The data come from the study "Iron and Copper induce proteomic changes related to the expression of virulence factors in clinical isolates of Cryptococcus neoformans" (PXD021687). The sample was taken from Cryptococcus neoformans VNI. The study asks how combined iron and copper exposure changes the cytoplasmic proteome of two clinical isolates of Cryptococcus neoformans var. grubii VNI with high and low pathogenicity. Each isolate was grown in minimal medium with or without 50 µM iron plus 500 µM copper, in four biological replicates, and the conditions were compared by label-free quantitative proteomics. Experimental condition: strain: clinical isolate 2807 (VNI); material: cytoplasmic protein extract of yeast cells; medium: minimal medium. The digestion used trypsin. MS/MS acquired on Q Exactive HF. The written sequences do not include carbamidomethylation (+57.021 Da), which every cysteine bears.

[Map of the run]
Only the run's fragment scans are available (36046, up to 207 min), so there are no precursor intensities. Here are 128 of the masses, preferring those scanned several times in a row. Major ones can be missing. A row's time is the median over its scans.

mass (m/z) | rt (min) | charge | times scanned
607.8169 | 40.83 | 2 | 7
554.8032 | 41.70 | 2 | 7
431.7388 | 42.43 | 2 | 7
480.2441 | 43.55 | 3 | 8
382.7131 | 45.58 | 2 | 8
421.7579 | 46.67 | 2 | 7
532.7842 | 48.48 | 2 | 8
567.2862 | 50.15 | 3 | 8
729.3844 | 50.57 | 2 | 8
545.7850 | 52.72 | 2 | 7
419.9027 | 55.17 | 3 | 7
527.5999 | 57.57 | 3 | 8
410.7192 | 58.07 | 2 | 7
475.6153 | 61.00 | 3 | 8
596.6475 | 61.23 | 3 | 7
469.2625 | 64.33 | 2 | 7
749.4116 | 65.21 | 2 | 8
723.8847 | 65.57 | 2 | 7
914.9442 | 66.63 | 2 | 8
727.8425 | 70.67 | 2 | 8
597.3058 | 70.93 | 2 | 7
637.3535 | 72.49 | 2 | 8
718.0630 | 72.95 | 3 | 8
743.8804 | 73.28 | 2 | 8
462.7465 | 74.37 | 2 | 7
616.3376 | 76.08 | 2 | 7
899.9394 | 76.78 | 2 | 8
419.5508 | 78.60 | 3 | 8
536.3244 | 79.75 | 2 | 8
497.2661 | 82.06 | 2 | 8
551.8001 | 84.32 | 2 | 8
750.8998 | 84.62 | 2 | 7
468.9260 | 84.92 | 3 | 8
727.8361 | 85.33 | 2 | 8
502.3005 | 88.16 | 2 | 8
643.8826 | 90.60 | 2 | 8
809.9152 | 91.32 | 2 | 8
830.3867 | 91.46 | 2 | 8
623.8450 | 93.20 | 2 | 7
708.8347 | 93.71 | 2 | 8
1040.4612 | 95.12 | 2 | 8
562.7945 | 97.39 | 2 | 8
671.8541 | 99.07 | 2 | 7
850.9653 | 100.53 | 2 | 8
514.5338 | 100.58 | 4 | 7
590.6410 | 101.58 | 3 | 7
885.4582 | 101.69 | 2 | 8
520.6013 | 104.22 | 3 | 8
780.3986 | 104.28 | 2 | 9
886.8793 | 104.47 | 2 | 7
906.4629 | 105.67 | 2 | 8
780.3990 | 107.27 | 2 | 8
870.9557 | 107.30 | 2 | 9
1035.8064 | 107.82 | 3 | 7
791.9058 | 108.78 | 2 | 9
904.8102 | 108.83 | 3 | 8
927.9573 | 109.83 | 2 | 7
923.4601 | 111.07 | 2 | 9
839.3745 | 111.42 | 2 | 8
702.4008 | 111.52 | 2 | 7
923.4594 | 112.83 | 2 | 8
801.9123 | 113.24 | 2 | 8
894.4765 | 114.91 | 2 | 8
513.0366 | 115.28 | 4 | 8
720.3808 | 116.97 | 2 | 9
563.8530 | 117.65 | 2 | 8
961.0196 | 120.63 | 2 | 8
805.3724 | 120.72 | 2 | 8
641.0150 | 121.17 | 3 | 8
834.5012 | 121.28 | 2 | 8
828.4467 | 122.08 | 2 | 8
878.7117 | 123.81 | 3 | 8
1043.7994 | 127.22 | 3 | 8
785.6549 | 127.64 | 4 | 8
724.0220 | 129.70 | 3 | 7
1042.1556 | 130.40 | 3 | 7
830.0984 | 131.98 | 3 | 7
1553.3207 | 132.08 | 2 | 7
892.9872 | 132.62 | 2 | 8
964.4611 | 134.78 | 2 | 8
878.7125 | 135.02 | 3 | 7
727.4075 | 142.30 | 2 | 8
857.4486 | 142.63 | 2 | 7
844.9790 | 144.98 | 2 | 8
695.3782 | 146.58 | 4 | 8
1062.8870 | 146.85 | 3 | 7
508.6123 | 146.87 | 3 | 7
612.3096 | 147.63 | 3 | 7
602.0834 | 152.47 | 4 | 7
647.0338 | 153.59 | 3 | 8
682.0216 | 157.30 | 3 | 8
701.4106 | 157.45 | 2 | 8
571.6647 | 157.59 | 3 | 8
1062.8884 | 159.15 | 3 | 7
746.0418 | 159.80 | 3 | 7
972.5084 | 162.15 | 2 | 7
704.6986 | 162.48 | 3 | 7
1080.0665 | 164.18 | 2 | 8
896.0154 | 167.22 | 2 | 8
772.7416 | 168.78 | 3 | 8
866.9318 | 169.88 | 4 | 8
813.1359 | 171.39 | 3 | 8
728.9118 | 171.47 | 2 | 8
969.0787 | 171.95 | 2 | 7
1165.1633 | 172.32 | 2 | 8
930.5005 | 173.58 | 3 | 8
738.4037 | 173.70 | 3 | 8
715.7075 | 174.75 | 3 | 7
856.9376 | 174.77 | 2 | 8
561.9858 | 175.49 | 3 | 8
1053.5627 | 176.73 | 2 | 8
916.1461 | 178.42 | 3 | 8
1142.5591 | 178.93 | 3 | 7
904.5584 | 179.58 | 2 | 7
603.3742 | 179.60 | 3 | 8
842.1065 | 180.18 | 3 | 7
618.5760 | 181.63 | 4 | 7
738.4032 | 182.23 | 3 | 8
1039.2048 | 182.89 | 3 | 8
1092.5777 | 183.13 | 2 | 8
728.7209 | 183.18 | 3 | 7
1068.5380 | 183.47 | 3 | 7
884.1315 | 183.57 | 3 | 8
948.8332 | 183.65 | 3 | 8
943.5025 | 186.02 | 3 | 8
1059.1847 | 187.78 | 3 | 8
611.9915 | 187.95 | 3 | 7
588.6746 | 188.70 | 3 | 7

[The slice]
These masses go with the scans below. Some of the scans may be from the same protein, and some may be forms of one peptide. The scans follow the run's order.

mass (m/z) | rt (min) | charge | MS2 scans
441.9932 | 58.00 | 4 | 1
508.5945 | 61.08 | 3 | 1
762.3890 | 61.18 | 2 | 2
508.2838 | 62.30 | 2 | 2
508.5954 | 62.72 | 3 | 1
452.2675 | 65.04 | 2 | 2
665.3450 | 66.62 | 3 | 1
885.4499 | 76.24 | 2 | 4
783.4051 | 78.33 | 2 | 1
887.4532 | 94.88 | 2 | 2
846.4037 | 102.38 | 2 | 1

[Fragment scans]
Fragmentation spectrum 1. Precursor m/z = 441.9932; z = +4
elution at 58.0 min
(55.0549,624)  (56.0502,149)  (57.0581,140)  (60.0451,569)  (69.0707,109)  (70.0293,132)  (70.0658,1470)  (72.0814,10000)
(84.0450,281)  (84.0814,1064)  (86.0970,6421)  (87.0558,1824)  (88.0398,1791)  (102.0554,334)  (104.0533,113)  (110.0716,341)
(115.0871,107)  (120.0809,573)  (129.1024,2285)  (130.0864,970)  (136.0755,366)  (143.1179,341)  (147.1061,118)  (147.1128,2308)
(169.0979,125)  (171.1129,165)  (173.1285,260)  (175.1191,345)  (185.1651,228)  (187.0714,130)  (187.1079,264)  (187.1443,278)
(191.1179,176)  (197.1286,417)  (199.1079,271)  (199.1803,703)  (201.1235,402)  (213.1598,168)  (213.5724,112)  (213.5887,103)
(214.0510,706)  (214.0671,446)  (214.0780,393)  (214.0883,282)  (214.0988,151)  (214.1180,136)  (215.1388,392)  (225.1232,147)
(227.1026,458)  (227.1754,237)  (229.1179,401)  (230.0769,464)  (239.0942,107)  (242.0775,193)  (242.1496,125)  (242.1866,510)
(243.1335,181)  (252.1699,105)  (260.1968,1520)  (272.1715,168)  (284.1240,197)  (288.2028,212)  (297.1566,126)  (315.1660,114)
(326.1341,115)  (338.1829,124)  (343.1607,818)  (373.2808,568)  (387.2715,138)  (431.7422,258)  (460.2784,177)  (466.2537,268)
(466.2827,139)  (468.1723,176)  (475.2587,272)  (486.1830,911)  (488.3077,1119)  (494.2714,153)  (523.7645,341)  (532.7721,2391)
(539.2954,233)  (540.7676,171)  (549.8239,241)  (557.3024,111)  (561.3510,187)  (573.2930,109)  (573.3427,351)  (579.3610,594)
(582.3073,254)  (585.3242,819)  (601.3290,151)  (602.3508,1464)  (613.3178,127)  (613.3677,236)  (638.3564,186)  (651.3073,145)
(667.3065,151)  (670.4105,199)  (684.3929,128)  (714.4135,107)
Identified fragments: 147.1128: y1, 260.1968: y2, 373.2808: y3, 187.1443: y3(2+), 488.3077: y4, 602.3508: y5, 242.1866: b2, 579.3610: b5, 431.7422: b8(2+), 475.2587: b9(2+), 532.7721: b10(2+), 582.3073: b11(2+), 129.1024: y1-H2O, 130.0864: y1-NH3, 585.3242: y5-NH3, 684.3929: y6-NH3, 561.3510: b5-H2O, 466.2537: b9-H2O(2+), 523.7645: b10-H2O(2+), 173.1285: int. SL-CO, 187.0714: int. EG, 199.1079: int. PE-CO, 199.1803: int. LI-CO, 201.1235: int. SL, 214.1180: int. VN, 227.1026: int. PE, 227.1754: int. LI, 229.1179: int. DL, 230.0769: int. ND, 284.1240: int. PEG, 338.1829: int. HSL, 343.1607: int. NDL, 486.1830: int. PEGSD, 60.0451: S immonium, 70.0658: P immonium, 72.0814: V immonium, 84.0450: E-H2O immonium, 84.0814: K-NH3 immonium, 86.0970: L/I immonium, 87.0558: N immonium, 88.0398: D immonium, 102.0554: E immonium, 110.0716: H immonium
Ranking:
1. LKHSLPEGSDVNDLIK (0.99)

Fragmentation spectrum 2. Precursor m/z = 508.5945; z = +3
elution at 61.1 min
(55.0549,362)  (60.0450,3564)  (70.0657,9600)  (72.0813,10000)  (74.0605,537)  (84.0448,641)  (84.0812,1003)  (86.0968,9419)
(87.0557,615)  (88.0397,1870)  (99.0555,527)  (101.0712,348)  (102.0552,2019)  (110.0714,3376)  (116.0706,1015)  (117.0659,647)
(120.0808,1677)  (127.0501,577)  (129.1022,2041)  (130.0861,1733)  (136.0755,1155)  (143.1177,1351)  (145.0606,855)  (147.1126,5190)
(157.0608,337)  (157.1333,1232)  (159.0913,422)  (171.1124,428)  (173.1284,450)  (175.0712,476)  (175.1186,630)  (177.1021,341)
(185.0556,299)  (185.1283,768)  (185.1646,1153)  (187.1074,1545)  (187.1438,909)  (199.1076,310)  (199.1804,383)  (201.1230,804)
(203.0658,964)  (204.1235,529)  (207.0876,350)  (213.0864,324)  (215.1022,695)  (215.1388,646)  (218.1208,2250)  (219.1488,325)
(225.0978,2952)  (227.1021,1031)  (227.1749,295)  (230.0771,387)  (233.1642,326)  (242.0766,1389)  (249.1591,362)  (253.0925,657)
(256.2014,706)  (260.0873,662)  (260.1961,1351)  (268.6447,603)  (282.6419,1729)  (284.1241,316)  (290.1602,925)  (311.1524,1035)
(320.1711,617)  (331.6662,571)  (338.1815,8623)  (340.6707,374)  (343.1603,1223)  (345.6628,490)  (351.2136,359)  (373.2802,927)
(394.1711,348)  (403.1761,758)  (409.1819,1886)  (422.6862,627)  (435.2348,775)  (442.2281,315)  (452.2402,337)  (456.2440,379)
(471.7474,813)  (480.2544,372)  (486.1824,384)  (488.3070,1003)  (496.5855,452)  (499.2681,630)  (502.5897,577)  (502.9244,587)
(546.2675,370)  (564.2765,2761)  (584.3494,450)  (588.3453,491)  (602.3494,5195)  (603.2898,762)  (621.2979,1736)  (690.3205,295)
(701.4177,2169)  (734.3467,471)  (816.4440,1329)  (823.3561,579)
Compared with scan 1, the neutral mass is about 241.18 Da lighter. Recurring here: that scan's y1, y2, y3, y3(2+), y4 and y5. Moved by the same mass, divided by the ion's charge: scan 1's b5 to 338.1815 (b3 here), b8(2+) to 311.1524 (b6(2+) here).
Identified fragments: 147.1126: y1, 74.0605: y1(2+), 260.1961: y2, 373.2802: y3, 187.1438: y3(2+), 488.3070: y4, 602.3494: y5, 701.4177: y6, 351.2136: y6(2+), 816.4440: y7, 452.2402: y8(2+), 225.0978: b2, 338.1815: b3, 435.2348: b4, 218.1208: b4(2+), 564.2765: b5, 282.6419: b5(2+), 621.2979: b6, 311.1524: b6(2+), 823.3561: b8, 129.1022: y1-H2O, 130.0861: y1-NH3, 471.7474: y9-H2O(2+), 207.0876: b2-H2O, 320.1711: b3-H2O, 546.2675: b5-H2O, 603.2898: b6-H2O, 690.3205: b7-H2O, 345.6628: b7-H2O(2+), 403.1761: b8-H2O(2+), 502.5897: precursor-H2O(3+), 117.0659: int. GS-CO, 127.0501: int. GS-H2O, 145.0606: int. GS, 173.1284: int. SL-CO, 175.0712: int. SD-CO, 185.0556: int. SD-H2O, 187.1074: int. DV-CO, 199.1076: int. PE-CO, 199.1804: int. LI-CO, 201.1230: int. SL, 203.0658: int. SD, 215.1022: int. DV, 227.1021: int. PE, 227.1749: int. LI, 230.0771: int. ND, 242.0766: int. GSD-H2O, 260.0873: int. GSD, 284.1241: int. PEG, 343.1603: int. NDL, 442.2281: int. VNDL, 456.2440: int. NDLI, 486.1824: int. PEGSD, 60.0450: S immonium, 70.0657: P immonium, 72.0813: V immonium, 84.0448: E-H2O immonium, 84.0812: K-NH3 immonium, 86.0968: L/I immonium, 87.0557: N immonium, 88.0397: D immonium, 102.0552: E immonium, 110.0714: H immonium, 502.9244: precursor-H2O(3+)+i
Ranking:
1. HSLPEGSDVNDLIK (0.99)

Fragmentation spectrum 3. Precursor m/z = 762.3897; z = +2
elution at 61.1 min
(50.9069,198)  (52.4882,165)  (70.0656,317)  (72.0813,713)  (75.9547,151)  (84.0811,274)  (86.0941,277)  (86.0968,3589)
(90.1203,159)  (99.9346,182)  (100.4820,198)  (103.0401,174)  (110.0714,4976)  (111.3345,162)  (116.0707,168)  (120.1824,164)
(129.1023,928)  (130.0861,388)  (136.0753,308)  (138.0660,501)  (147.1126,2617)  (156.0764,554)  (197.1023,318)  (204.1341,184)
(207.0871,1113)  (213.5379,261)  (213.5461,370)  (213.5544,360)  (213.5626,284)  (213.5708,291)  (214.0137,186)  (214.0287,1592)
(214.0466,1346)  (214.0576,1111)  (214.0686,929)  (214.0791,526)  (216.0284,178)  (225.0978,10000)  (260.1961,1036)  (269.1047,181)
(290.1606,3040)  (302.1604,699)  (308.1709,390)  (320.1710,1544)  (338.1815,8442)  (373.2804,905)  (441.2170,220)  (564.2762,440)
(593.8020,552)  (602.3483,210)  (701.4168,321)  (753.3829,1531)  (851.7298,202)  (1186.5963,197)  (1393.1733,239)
The same neutral mass as scan 2, in a different charge state and at about the same time. The peaks in common include scan 2's b2, b3, b5, y1, y2, y3, y5 and y6.
Identified fragments: 147.1126: y1, 260.1961: y2, 373.2804: y3, 602.3483: y5, 701.4168: y6, 1186.5963: y11, 593.8020: y11(2+), 225.0978: b2, 338.1815: b3, 564.2762: b5, 129.1023: y1-H2O, 130.0861: y1-NH3, 207.0871: b2-H2O, 320.1710: b3-H2O, 197.1023: a2, 753.3829: precursor-H2O(2+), 70.0656: P immonium, 72.0813: V immonium, 84.0811: K-NH3 immonium, 86.0968: L/I immonium, 110.0714: H immonium
Ranking:
1. HSLPEGSDVNDLIK (0.99)

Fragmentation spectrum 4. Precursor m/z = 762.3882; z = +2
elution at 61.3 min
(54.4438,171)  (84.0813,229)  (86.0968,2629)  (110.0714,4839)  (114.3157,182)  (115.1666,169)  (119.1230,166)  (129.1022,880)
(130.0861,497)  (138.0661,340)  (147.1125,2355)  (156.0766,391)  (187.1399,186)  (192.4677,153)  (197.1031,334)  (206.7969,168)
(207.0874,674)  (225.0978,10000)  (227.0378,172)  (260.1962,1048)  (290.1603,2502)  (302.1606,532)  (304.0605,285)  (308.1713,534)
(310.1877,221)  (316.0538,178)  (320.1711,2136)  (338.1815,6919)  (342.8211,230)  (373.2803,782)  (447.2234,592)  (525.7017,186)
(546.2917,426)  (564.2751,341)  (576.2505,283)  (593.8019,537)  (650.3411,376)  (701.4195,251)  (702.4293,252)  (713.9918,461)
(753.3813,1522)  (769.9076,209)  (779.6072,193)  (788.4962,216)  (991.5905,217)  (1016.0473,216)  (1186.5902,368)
Same neutral mass as scan 2, in a different charge state and at about the same time. Recurring here: that scan's b2, b3, b5, y1, y2, y3 and y6.
Identified fragments: 147.1125: y1, 260.1962: y2, 373.2803: y3, 701.4195: y6, 1186.5902: y11, 593.8019: y11(2+), 650.3411: y12(2+), 225.0978: b2, 338.1815: b3, 564.2751: b5, 576.2505: b11(2+), 129.1022: y1-H2O, 130.0861: y1-NH3, 207.0874: b2-H2O, 320.1711: b3-H2O, 197.1031: a2, 310.1877: a3, 753.3813: precursor-H2O(2+), 84.0813: K-NH3 immonium, 86.0968: L/I immonium, 110.0714: H immonium
Ranking:
1. HSLPEGSDVNDLIK (0.99)

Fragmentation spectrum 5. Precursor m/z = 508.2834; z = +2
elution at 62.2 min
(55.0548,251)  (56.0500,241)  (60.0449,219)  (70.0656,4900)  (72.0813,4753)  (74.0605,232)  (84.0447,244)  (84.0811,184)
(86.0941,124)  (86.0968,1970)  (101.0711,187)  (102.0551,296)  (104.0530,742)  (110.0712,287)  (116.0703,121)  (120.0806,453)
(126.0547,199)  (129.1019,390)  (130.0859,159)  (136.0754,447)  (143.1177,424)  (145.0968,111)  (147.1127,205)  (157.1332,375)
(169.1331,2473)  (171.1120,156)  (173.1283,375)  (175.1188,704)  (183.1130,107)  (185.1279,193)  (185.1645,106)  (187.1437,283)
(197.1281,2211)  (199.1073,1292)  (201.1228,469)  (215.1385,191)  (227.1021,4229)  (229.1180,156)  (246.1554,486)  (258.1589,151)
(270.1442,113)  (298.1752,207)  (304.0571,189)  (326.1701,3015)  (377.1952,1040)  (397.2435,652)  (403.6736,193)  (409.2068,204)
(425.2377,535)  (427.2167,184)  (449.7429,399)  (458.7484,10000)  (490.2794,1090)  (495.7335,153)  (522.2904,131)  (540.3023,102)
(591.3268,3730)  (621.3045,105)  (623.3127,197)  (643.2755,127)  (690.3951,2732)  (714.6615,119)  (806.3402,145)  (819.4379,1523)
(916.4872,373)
Identified fragments: 175.1188: y1, 246.1554: y2, 377.1952: y3, 490.2794: y4, 591.3268: y5, 690.3951: y6, 819.4379: y7, 916.4872: y8, 458.7484: y8(2+), 197.1281: b2, 326.1701: b3, 425.2377: b4, 449.7429: y8-H2O(2+), 169.1331: a2, 298.1752: a3, 397.2435: a4, 173.1283: int. VT-CO, 183.1130: int. VT-H2O, 187.1437: int. TI-CO, 199.1073: int. PE-CO, 201.1228: int. VT, 215.1385: int. TI, 227.1021: int. PE, 229.1180: int. EV, 427.2167: int. PEVT, 540.3023: int. PEVTI, 70.0656: P immonium, 72.0813: V immonium, 74.0605: T immonium, 84.0447: E-H2O immonium, 86.0968: L/I immonium, 102.0551: E immonium, 104.0530: M immonium
Ranking:
1. VPEVTIMAR (0.99)

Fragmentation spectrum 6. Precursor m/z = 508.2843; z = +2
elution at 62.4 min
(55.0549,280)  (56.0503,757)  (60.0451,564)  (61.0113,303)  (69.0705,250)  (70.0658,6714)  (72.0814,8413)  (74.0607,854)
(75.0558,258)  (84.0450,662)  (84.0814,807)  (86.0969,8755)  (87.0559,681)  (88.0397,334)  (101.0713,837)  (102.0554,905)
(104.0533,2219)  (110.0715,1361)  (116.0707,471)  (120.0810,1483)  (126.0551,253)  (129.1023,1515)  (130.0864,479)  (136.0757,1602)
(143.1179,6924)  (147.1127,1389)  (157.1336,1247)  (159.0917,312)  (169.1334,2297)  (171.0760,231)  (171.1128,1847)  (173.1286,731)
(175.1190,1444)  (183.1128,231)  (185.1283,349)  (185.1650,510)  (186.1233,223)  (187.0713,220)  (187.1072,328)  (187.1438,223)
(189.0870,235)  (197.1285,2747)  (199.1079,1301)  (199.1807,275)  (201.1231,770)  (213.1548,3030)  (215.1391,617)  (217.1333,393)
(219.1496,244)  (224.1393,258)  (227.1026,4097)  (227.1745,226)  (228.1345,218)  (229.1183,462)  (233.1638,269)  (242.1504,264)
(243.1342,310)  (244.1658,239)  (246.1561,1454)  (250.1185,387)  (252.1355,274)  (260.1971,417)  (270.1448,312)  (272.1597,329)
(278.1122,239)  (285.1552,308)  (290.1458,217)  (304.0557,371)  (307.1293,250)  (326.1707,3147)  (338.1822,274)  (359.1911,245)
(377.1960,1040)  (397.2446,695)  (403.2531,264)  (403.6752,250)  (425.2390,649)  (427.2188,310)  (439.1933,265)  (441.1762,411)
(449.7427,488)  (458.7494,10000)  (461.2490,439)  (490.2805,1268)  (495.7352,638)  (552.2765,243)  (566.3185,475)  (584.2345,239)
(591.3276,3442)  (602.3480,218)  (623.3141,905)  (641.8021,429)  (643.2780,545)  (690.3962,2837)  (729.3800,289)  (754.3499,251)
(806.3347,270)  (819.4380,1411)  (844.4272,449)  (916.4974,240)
Same precursor as scan 5 and at about the same time. The peaks in common include that scan's y2, y3, y4, y5, y6, y7, y8 and y8(2+).
Identified fragments: 175.1190: y1, 246.1561: y2, 377.1960: y3, 490.2805: y4, 591.3276: y5, 690.3962: y6, 819.4380: y7, 916.4974: y8, 458.7494: y8(2+), 197.1285: b2, 326.1707: b3, 425.2390: b4, 449.7427: y8-H2O(2+), 169.1334: a2, 397.2446: a4, 173.1286: int. VT-CO, 183.1128: int. VT-H2O, 187.1438: int. TI-CO, 199.1079: int. PE-CO, 201.1231: int. VT, 215.1391: int. TI, 227.1026: int. PE, 229.1183: int. EV, 427.2188: int. PEVT, 70.0658: P immonium, 72.0814: V immonium, 74.0607: T immonium, 84.0450: E-H2O immonium, 86.0969: L/I immonium, 102.0554: E immonium, 104.0533: M immonium
Ranking:
1. VPEVTIMAR (0.99)
Likely interfering peptide: TAHELAMSTVAIYSHEDR (4+), giving 290.1458: y2, 439.1933: b4, 552.2765: b5, 623.3141: b6, 643.2780: y5, 754.3499: b7

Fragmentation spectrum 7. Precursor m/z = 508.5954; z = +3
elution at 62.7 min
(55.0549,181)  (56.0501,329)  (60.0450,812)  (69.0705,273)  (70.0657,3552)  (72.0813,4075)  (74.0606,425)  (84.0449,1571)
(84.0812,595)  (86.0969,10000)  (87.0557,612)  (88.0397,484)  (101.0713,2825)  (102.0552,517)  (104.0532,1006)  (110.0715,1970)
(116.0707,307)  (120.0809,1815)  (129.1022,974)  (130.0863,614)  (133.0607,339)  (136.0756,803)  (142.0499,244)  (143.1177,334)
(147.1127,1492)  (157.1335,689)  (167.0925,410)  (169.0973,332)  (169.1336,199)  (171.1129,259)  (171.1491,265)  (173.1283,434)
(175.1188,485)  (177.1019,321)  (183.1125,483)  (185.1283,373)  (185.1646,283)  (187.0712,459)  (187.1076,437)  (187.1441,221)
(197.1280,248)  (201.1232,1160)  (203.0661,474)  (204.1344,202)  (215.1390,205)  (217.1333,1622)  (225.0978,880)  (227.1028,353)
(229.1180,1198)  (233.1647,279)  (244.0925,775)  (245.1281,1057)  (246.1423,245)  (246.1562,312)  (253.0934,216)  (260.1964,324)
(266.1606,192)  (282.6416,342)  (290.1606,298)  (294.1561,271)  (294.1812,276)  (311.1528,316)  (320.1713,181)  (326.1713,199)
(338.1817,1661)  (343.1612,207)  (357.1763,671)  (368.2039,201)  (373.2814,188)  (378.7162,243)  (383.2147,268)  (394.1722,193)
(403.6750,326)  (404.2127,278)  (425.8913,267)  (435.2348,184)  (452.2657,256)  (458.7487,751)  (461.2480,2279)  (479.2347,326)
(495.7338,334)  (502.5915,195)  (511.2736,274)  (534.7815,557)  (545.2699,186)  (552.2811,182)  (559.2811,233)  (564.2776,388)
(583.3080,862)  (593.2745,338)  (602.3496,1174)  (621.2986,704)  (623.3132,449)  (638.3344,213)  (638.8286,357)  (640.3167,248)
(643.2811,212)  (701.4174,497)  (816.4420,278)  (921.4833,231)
Same neutral mass as scan 3, at another charge, but 2 min later. The peaks in common include scan 3's b2, b3, b5, y1, y2, y3, y5 and y6.
Identified fragments: 147.1127: y1, 74.0606: y1(2+), 260.1964: y2, 373.2814: y3, 187.1441: y3(2+), 602.3496: y5, 701.4174: y6, 816.4420: y7, 545.2699: y10(2+), 225.0978: b2, 338.1817: b3, 435.2348: b4, 564.2776: b5, 282.6416: b5(2+), 621.2986: b6, 311.1528: b6(2+), 129.1022: y1-H2O, 130.0863: y1-NH3, 320.1713: b3-H2O, 502.5915: precursor-H2O(3+), 173.1283: int. SL-CO, 183.1125: int. SL-H2O, 187.0712: int. EG, 201.1232: int. SL, 203.0661: int. SD, 227.1028: int. PE, 229.1180: int. DL, 343.1612: int. NDL, 60.0450: S immonium, 70.0657: P immonium, 72.0813: V immonium, 84.0449: E-H2O immonium, 84.0812: K-NH3 immonium, 86.0969: L/I immonium, 87.0557: N immonium, 88.0397: D immonium, 102.0552: E immonium, 110.0715: H immonium
Ranking:
1. HSLPEGSDVNDLIK (0.99)

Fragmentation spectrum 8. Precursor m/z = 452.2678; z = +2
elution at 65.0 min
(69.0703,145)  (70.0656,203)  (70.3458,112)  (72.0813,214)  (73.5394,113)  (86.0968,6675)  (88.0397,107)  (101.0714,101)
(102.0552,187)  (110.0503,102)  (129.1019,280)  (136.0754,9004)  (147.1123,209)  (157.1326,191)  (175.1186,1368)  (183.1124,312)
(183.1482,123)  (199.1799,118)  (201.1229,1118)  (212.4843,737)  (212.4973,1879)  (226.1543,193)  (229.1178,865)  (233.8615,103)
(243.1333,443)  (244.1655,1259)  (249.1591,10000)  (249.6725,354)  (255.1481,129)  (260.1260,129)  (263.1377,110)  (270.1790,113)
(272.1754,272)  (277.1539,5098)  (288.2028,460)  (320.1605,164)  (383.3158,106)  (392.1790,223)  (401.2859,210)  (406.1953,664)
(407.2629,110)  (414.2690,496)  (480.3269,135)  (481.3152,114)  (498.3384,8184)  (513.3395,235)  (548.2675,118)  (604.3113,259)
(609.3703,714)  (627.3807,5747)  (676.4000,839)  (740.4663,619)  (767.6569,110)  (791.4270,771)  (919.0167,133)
Identified fragments: 175.1186: y1, 288.2028: y2, 401.2859: y3, 498.3384: y4, 249.6725: y4(2+), 627.3807: y5, 740.4663: y6, 277.1539: b2, 406.1953: b3, 480.3269: y4-H2O, 481.3152: y4-NH3, 609.3703: y5-H2O, 249.1591: a2, 243.1333: int. LE, 70.0656: P immonium, 86.0968: L/I immonium, 102.0552: E immonium, 136.0754: Y immonium
Ranking:
1. YLEPIIR (0.99)
Likely interfering peptide: IDYVGLPK (2+), giving 147.1123: y1, 229.1178: b2, 244.1655: y2, 392.1790: b3, 414.2690: y4, 513.3395: y5, 548.2675: b5, 676.4000: y6, 791.4270: y7

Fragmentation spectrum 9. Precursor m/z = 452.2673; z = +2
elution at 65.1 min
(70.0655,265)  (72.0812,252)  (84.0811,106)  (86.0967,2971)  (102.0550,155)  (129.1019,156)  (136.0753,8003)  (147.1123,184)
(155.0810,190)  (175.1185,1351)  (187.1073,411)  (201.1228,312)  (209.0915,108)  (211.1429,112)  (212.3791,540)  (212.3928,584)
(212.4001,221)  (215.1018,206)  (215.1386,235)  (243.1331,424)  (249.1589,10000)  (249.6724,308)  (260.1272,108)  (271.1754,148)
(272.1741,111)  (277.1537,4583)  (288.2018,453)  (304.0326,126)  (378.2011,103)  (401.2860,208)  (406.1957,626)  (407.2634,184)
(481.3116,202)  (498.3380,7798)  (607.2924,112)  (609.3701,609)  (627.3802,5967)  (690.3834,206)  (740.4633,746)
The same precursor as scan 8 and at about the same time. The peaks in common include that scan's b3, y1, y2, y3, y4, y4(2+), y5 and y6.
Identified fragments: 175.1185: y1, 288.2018: y2, 401.2860: y3, 498.3380: y4, 249.6724: y4(2+), 627.3802: y5, 740.4633: y6, 277.1537: b2, 406.1957: b3, 271.1754: y2-NH3, 481.3116: y4-NH3, 609.3701: y5-H2O, 249.1589: a2, 378.2011: a3, 211.1429: int. PI, 215.1386: int. LE-CO, 243.1331: int. LE, 70.0655: P immonium, 86.0967: L/I immonium, 102.0550: E immonium, 136.0753: Y immonium
Ranking:
1. YLEPIIR (0.99)

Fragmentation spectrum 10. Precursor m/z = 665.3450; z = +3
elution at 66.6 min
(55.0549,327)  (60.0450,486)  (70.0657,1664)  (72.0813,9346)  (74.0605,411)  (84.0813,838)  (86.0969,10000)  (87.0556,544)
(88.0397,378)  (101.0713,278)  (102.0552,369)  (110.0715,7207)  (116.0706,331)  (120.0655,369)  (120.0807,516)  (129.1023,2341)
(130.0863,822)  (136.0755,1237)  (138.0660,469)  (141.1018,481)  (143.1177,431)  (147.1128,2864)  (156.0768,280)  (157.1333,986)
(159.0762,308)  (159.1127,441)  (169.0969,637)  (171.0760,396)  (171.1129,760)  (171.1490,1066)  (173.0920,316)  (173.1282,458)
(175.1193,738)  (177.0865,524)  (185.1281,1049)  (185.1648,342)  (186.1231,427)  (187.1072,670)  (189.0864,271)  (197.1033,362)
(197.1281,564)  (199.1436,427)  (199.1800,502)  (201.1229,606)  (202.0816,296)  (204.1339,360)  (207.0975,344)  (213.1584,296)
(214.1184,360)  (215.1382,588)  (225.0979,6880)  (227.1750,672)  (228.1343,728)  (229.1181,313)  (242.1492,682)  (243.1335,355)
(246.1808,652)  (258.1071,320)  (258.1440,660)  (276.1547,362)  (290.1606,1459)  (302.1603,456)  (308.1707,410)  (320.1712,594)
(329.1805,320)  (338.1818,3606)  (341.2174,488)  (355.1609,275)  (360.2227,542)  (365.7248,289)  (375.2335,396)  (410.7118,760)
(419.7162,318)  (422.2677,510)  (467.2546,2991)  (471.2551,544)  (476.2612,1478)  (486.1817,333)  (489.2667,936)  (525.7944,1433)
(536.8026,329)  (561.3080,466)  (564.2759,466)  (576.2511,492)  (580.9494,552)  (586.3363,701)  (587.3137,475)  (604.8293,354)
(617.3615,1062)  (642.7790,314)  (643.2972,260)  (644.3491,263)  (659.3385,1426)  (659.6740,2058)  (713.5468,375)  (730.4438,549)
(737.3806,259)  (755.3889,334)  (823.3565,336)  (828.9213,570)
Compared with scan 3, this peptide measures about 470.25 Da heavier. Shared peaks include that scan's b2, b3, b5 and y1. Shifted by that mass, divided by the ion's charge: scan 3's y2 to 730.4438 (y6 here), y11(2+) to 828.9213 (y15(2+) here).
Identified fragments: 147.1128: y1, 74.0605: y1(2+), 246.1808: y2, 360.2227: y3, 489.2667: y4, 617.3615: y5, 730.4438: y6, 365.7248: y6(2+), 422.2677: y7(2+), 536.8026: y9(2+), 586.3363: y10(2+), 828.9213: y15(2+), 225.0979: b2, 338.1818: b3, 564.2759: b5, 823.3565: b8, 576.2511: b11(2+), 129.1023: y1-H2O, 130.0863: y1-NH3, 471.2551: y4-H2O, 320.1712: b3-H2O, 197.1033: a2, 659.3385: precursor-H2O(3+), 659.6740: precursor-NH3(3+), 173.1282: int. SL-CO, 186.1231: int. VN-CO, 199.1800: int. LI-CO, 201.1229: int. SL, 214.1184: int. VN, 227.1750: int. LI, 229.1181: int. DL, 258.1440: int. KE, 486.1817: int. PEGSD, 60.0450: S immonium, 70.0657: P immonium, 72.0813: V immonium, 84.0813: K-NH3 immonium, 86.0969: L/I immonium, 87.0556: N immonium, 88.0397: D immonium, 102.0552: E immonium, 110.0715: H immonium
Ranking:
1. HSLPEGSDVNDLIKENVK (0.99)

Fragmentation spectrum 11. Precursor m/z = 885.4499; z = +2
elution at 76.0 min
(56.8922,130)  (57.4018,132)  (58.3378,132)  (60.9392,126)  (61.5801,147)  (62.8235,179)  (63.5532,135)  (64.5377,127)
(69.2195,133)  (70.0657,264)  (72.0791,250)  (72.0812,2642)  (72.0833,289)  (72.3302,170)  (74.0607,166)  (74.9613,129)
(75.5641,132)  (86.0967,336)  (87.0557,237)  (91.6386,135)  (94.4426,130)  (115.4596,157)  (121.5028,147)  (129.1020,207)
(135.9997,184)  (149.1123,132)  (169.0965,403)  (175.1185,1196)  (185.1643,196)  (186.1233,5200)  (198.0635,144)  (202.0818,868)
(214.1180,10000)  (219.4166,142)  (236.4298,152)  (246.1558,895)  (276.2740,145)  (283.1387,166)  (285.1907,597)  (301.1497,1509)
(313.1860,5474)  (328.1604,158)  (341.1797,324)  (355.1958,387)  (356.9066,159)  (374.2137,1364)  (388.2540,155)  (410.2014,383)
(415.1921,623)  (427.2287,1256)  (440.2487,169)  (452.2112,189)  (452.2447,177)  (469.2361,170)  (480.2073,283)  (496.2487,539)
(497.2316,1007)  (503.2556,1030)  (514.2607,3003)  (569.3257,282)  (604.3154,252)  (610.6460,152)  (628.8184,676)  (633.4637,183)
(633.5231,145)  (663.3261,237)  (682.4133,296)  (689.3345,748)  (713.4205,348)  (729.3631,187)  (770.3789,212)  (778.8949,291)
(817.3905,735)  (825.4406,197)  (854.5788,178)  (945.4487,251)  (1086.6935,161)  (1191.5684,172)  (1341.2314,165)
Identified fragments: 175.1185: y1, 246.1558: y2, 374.2137: y3, 503.2556: y4, 689.3345: y5, 817.3905: y7, 945.4487: y8, 628.8184: y11(2+), 729.3631: y13(2+), 778.8949: y14(2+), 214.1180: b2, 313.1860: b3, 427.2287: b4, 514.2607: b5, 825.4406: b8, 663.3261: y12-H2O(2+), 770.3789: y14-NH3(2+), 410.2014: b4-NH3, 496.2487: b5-H2O, 497.2316: b5-NH3, 87.0557: a1, 186.1233: a2, 285.1907: a3, 202.0818: int. NS, 283.1387: int. VNS-H2O, 301.1497: int. VNS, 440.2487: int. PTIQ, 70.0657: P immonium, 72.0812: V immonium, 74.0607: T immonium, 86.0967: L/I immonium
Ranking:
1. NVVNSPTIQGAWEQAR (0.99)

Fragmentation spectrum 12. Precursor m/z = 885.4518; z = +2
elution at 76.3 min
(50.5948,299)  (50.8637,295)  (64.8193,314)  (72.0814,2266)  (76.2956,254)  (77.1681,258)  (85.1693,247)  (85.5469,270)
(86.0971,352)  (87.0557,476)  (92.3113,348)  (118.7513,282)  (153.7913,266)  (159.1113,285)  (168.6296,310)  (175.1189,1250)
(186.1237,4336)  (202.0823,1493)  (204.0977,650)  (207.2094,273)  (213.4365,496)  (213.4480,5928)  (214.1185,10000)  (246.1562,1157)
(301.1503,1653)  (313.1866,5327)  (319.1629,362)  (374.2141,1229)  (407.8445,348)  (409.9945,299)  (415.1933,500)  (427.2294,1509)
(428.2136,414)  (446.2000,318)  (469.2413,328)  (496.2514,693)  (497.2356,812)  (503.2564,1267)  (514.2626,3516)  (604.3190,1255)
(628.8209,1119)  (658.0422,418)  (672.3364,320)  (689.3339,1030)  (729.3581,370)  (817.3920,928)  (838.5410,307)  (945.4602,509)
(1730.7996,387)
The same precursor as scan 11 and at about the same time. The peaks in common include scan 11's y2, y3, y4, y5, y7, y8, y11(2+) and y13(2+).
Identified fragments: 175.1189: y1, 246.1562: y2, 374.2141: y3, 503.2564: y4, 689.3339: y5, 817.3920: y7, 945.4602: y8, 628.8209: y11(2+), 672.3364: y12(2+), 729.3581: y13(2+), 214.1185: b2, 313.1866: b3, 427.2294: b4, 514.2626: b5, 496.2514: b5-H2O, 497.2356: b5-NH3, 87.0557: a1, 186.1237: a2, 202.0823: int. NS, 301.1503: int. VNS, 72.0814: V immonium, 86.0971: L/I immonium
Ranking:
1. NVVNSPTIQGAWEQAR (0.99)

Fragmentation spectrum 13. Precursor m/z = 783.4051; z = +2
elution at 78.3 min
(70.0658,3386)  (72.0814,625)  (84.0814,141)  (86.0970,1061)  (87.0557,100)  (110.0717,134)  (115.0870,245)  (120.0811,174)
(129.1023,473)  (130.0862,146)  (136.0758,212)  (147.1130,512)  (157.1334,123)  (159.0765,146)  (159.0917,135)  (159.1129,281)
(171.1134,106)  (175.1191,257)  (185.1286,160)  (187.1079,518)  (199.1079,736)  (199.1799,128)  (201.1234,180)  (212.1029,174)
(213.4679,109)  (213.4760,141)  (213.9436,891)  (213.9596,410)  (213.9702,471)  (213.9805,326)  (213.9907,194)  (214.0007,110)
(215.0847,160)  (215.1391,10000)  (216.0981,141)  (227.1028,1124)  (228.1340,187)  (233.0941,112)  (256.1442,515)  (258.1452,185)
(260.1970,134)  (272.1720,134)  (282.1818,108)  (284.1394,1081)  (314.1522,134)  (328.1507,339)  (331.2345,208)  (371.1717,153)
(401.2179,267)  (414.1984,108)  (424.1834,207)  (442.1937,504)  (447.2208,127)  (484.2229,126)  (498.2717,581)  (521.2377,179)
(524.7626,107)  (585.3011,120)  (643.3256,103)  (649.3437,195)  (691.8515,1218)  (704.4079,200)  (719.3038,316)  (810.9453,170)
Identified fragments: none
Ranking: not identified

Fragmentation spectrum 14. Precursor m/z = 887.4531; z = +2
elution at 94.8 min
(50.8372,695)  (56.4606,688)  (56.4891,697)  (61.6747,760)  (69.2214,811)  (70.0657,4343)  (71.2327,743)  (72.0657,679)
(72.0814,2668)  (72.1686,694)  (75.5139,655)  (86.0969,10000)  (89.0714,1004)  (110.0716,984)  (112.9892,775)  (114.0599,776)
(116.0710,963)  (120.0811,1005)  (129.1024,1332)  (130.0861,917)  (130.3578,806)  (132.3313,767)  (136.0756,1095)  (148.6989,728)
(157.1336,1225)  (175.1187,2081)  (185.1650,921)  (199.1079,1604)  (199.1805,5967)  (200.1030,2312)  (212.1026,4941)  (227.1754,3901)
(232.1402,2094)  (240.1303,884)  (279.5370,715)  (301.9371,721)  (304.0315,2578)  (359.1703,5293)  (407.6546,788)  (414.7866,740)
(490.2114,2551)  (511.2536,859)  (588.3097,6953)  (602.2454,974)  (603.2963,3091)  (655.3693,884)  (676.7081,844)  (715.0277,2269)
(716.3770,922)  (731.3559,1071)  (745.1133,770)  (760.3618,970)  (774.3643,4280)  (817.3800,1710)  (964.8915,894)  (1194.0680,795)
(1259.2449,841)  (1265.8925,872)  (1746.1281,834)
Identified fragments: 175.1187: y1, 232.1402: y2, 588.3097: y6, 760.3618: y8, 817.3800: y9, 774.3643: y15(2+), 227.1754: b2, 716.3770: b6, 199.1805: a2, 199.1079: int. PT, 212.1026: int. PN, 359.1703: int. PNF, 490.2114: int. PNFM, 603.2963: int. PNFMI, 731.3559: int. PNFMIQ, 70.0657: P immonium, 86.0969: L/I immonium, 120.0811: F immonium
Ranking:
1. IIPNFMIQGGDPTGTGR (0.90)

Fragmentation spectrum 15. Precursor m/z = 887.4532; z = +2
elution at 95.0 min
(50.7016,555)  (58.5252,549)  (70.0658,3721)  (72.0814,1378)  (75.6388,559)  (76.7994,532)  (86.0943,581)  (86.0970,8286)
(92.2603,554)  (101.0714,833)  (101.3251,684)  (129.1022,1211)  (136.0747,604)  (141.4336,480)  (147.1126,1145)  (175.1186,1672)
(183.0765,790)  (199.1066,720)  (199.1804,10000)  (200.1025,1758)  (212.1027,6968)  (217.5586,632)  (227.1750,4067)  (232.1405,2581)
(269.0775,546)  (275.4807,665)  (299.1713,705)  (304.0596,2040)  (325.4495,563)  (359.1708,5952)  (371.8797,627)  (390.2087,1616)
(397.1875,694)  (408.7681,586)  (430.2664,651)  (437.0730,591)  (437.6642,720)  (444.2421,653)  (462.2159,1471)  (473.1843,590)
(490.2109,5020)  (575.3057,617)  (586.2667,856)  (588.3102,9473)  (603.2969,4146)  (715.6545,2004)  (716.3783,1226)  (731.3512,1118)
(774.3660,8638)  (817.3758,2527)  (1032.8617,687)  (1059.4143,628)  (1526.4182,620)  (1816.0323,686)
Same precursor as scan 14 and at about the same time. Shared peaks include that scan's b2, b6, y1, y2, y6, y9 and y15(2+).
Identified fragments: 175.1186: y1, 232.1405: y2, 390.2087: y4, 588.3102: y6, 817.3758: y9, 774.3660: y15(2+), 227.1750: b2, 716.3783: b6, 199.1804: a2, 199.1066: int. PT, 212.1027: int. PN, 299.1713: int. IQG, 359.1708: int. PNF, 490.2109: int. PNFM, 603.2969: int. PNFMI, 731.3512: int. PNFMIQ, 70.0658: P immonium, 86.0970: L/I immonium, 101.0714: Q immonium
Ranking:
1. IIPNFMIQGGDPTGTGR (0.90)

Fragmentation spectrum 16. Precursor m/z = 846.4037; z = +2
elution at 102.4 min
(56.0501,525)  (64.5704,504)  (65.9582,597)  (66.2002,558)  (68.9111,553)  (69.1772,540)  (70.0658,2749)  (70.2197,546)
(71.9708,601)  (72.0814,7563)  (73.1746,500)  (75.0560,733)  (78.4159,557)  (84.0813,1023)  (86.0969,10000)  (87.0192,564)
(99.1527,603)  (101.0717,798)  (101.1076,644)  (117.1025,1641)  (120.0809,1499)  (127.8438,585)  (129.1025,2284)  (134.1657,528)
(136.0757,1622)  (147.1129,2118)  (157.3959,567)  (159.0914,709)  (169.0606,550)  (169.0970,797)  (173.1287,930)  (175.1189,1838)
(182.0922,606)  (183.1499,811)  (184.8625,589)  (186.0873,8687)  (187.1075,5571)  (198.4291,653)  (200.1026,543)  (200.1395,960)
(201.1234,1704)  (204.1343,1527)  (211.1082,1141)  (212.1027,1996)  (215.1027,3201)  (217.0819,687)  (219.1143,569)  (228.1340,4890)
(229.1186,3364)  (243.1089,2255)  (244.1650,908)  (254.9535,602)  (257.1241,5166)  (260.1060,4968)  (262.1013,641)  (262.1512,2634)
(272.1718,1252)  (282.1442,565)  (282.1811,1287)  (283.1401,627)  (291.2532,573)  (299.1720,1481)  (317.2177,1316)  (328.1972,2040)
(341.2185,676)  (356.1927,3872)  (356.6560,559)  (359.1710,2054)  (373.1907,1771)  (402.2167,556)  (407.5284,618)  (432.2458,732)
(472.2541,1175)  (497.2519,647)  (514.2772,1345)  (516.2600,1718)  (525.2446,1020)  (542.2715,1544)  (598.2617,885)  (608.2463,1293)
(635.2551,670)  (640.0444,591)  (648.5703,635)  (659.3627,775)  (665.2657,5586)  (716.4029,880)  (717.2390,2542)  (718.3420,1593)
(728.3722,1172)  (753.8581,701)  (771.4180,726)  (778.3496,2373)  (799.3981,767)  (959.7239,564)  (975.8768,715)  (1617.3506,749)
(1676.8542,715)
Identified fragments: 175.1189: y1, 262.1512: y2, 608.2463: y5, 665.2657: y6, 778.3496: y7, 718.3420: y12(2+), 753.8581: y13(2+), 186.0873: b2, 257.1241: b3, 728.3722: b7, 359.1710: y3-H2O, 169.0606: b2-NH3, 598.2617: b6-NH3, 283.1401: int. APN, 472.2541: int. PNFL, 771.4180: int. PNFLWI, 70.0658: P immonium, 86.0969: L/I immonium, 101.0717: Q immonium, 120.0809: F immonium, 159.0914: W immonium
Ranking:
1. GQAPNFLWIGCADSR (0.99)
Likely interfering peptide: GANIWPHVCIIDLGK (2+), giving 147.1129: y1, 204.1343: y2, 243.1089: b3, 317.2177: y3, 356.1927: b4, 432.2458: y4, 542.2715: b5

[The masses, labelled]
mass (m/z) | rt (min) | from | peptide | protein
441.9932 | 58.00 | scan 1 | LKHSLPEGSDVNDLIK | Carbonic anhydrase (J9VPA7)
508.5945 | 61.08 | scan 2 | HSLPEGSDVNDLIK | Carbonic anhydrase (J9VPA7)
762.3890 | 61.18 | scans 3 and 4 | HSLPEGSDVNDLIK | Carbonic anhydrase (J9VPA7)
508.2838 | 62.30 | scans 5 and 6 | VPEVTIMAR | Carbonic anhydrase (J9VPA7)
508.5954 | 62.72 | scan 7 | HSLPEGSDVNDLIK | Carbonic anhydrase (J9VPA7)
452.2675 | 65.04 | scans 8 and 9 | YLEPIIR | Carbonic anhydrase (J9VPA7)
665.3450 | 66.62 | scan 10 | HSLPEGSDVNDLIKENVK | Carbonic anhydrase (J9VPA7)
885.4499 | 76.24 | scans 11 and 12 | NVVNSPTIQGAWEQAR | Carbonic anhydrase (J9VPA7)
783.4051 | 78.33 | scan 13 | unknown | -
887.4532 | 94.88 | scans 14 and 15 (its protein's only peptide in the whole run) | IIPNFMIQGGDPTGTGR | Peptidyl-prolyl cis-trans isomerase (J9VWQ1) (rests on one peptide)
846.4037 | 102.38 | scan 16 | GQAPNFLWIGCADSR | Carbonic anhydrase (J9VPA7)

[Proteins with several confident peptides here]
- Scans 1, 2, 3, 4, 5, 6, 7, 8, 9, 10, 11, 12 and 16: 7 peptides of Carbonic anhydrase (CNAG_05144, J9VPA7). These scans cover residues 58-81, 152-178 and 183-198 of its 239 residues.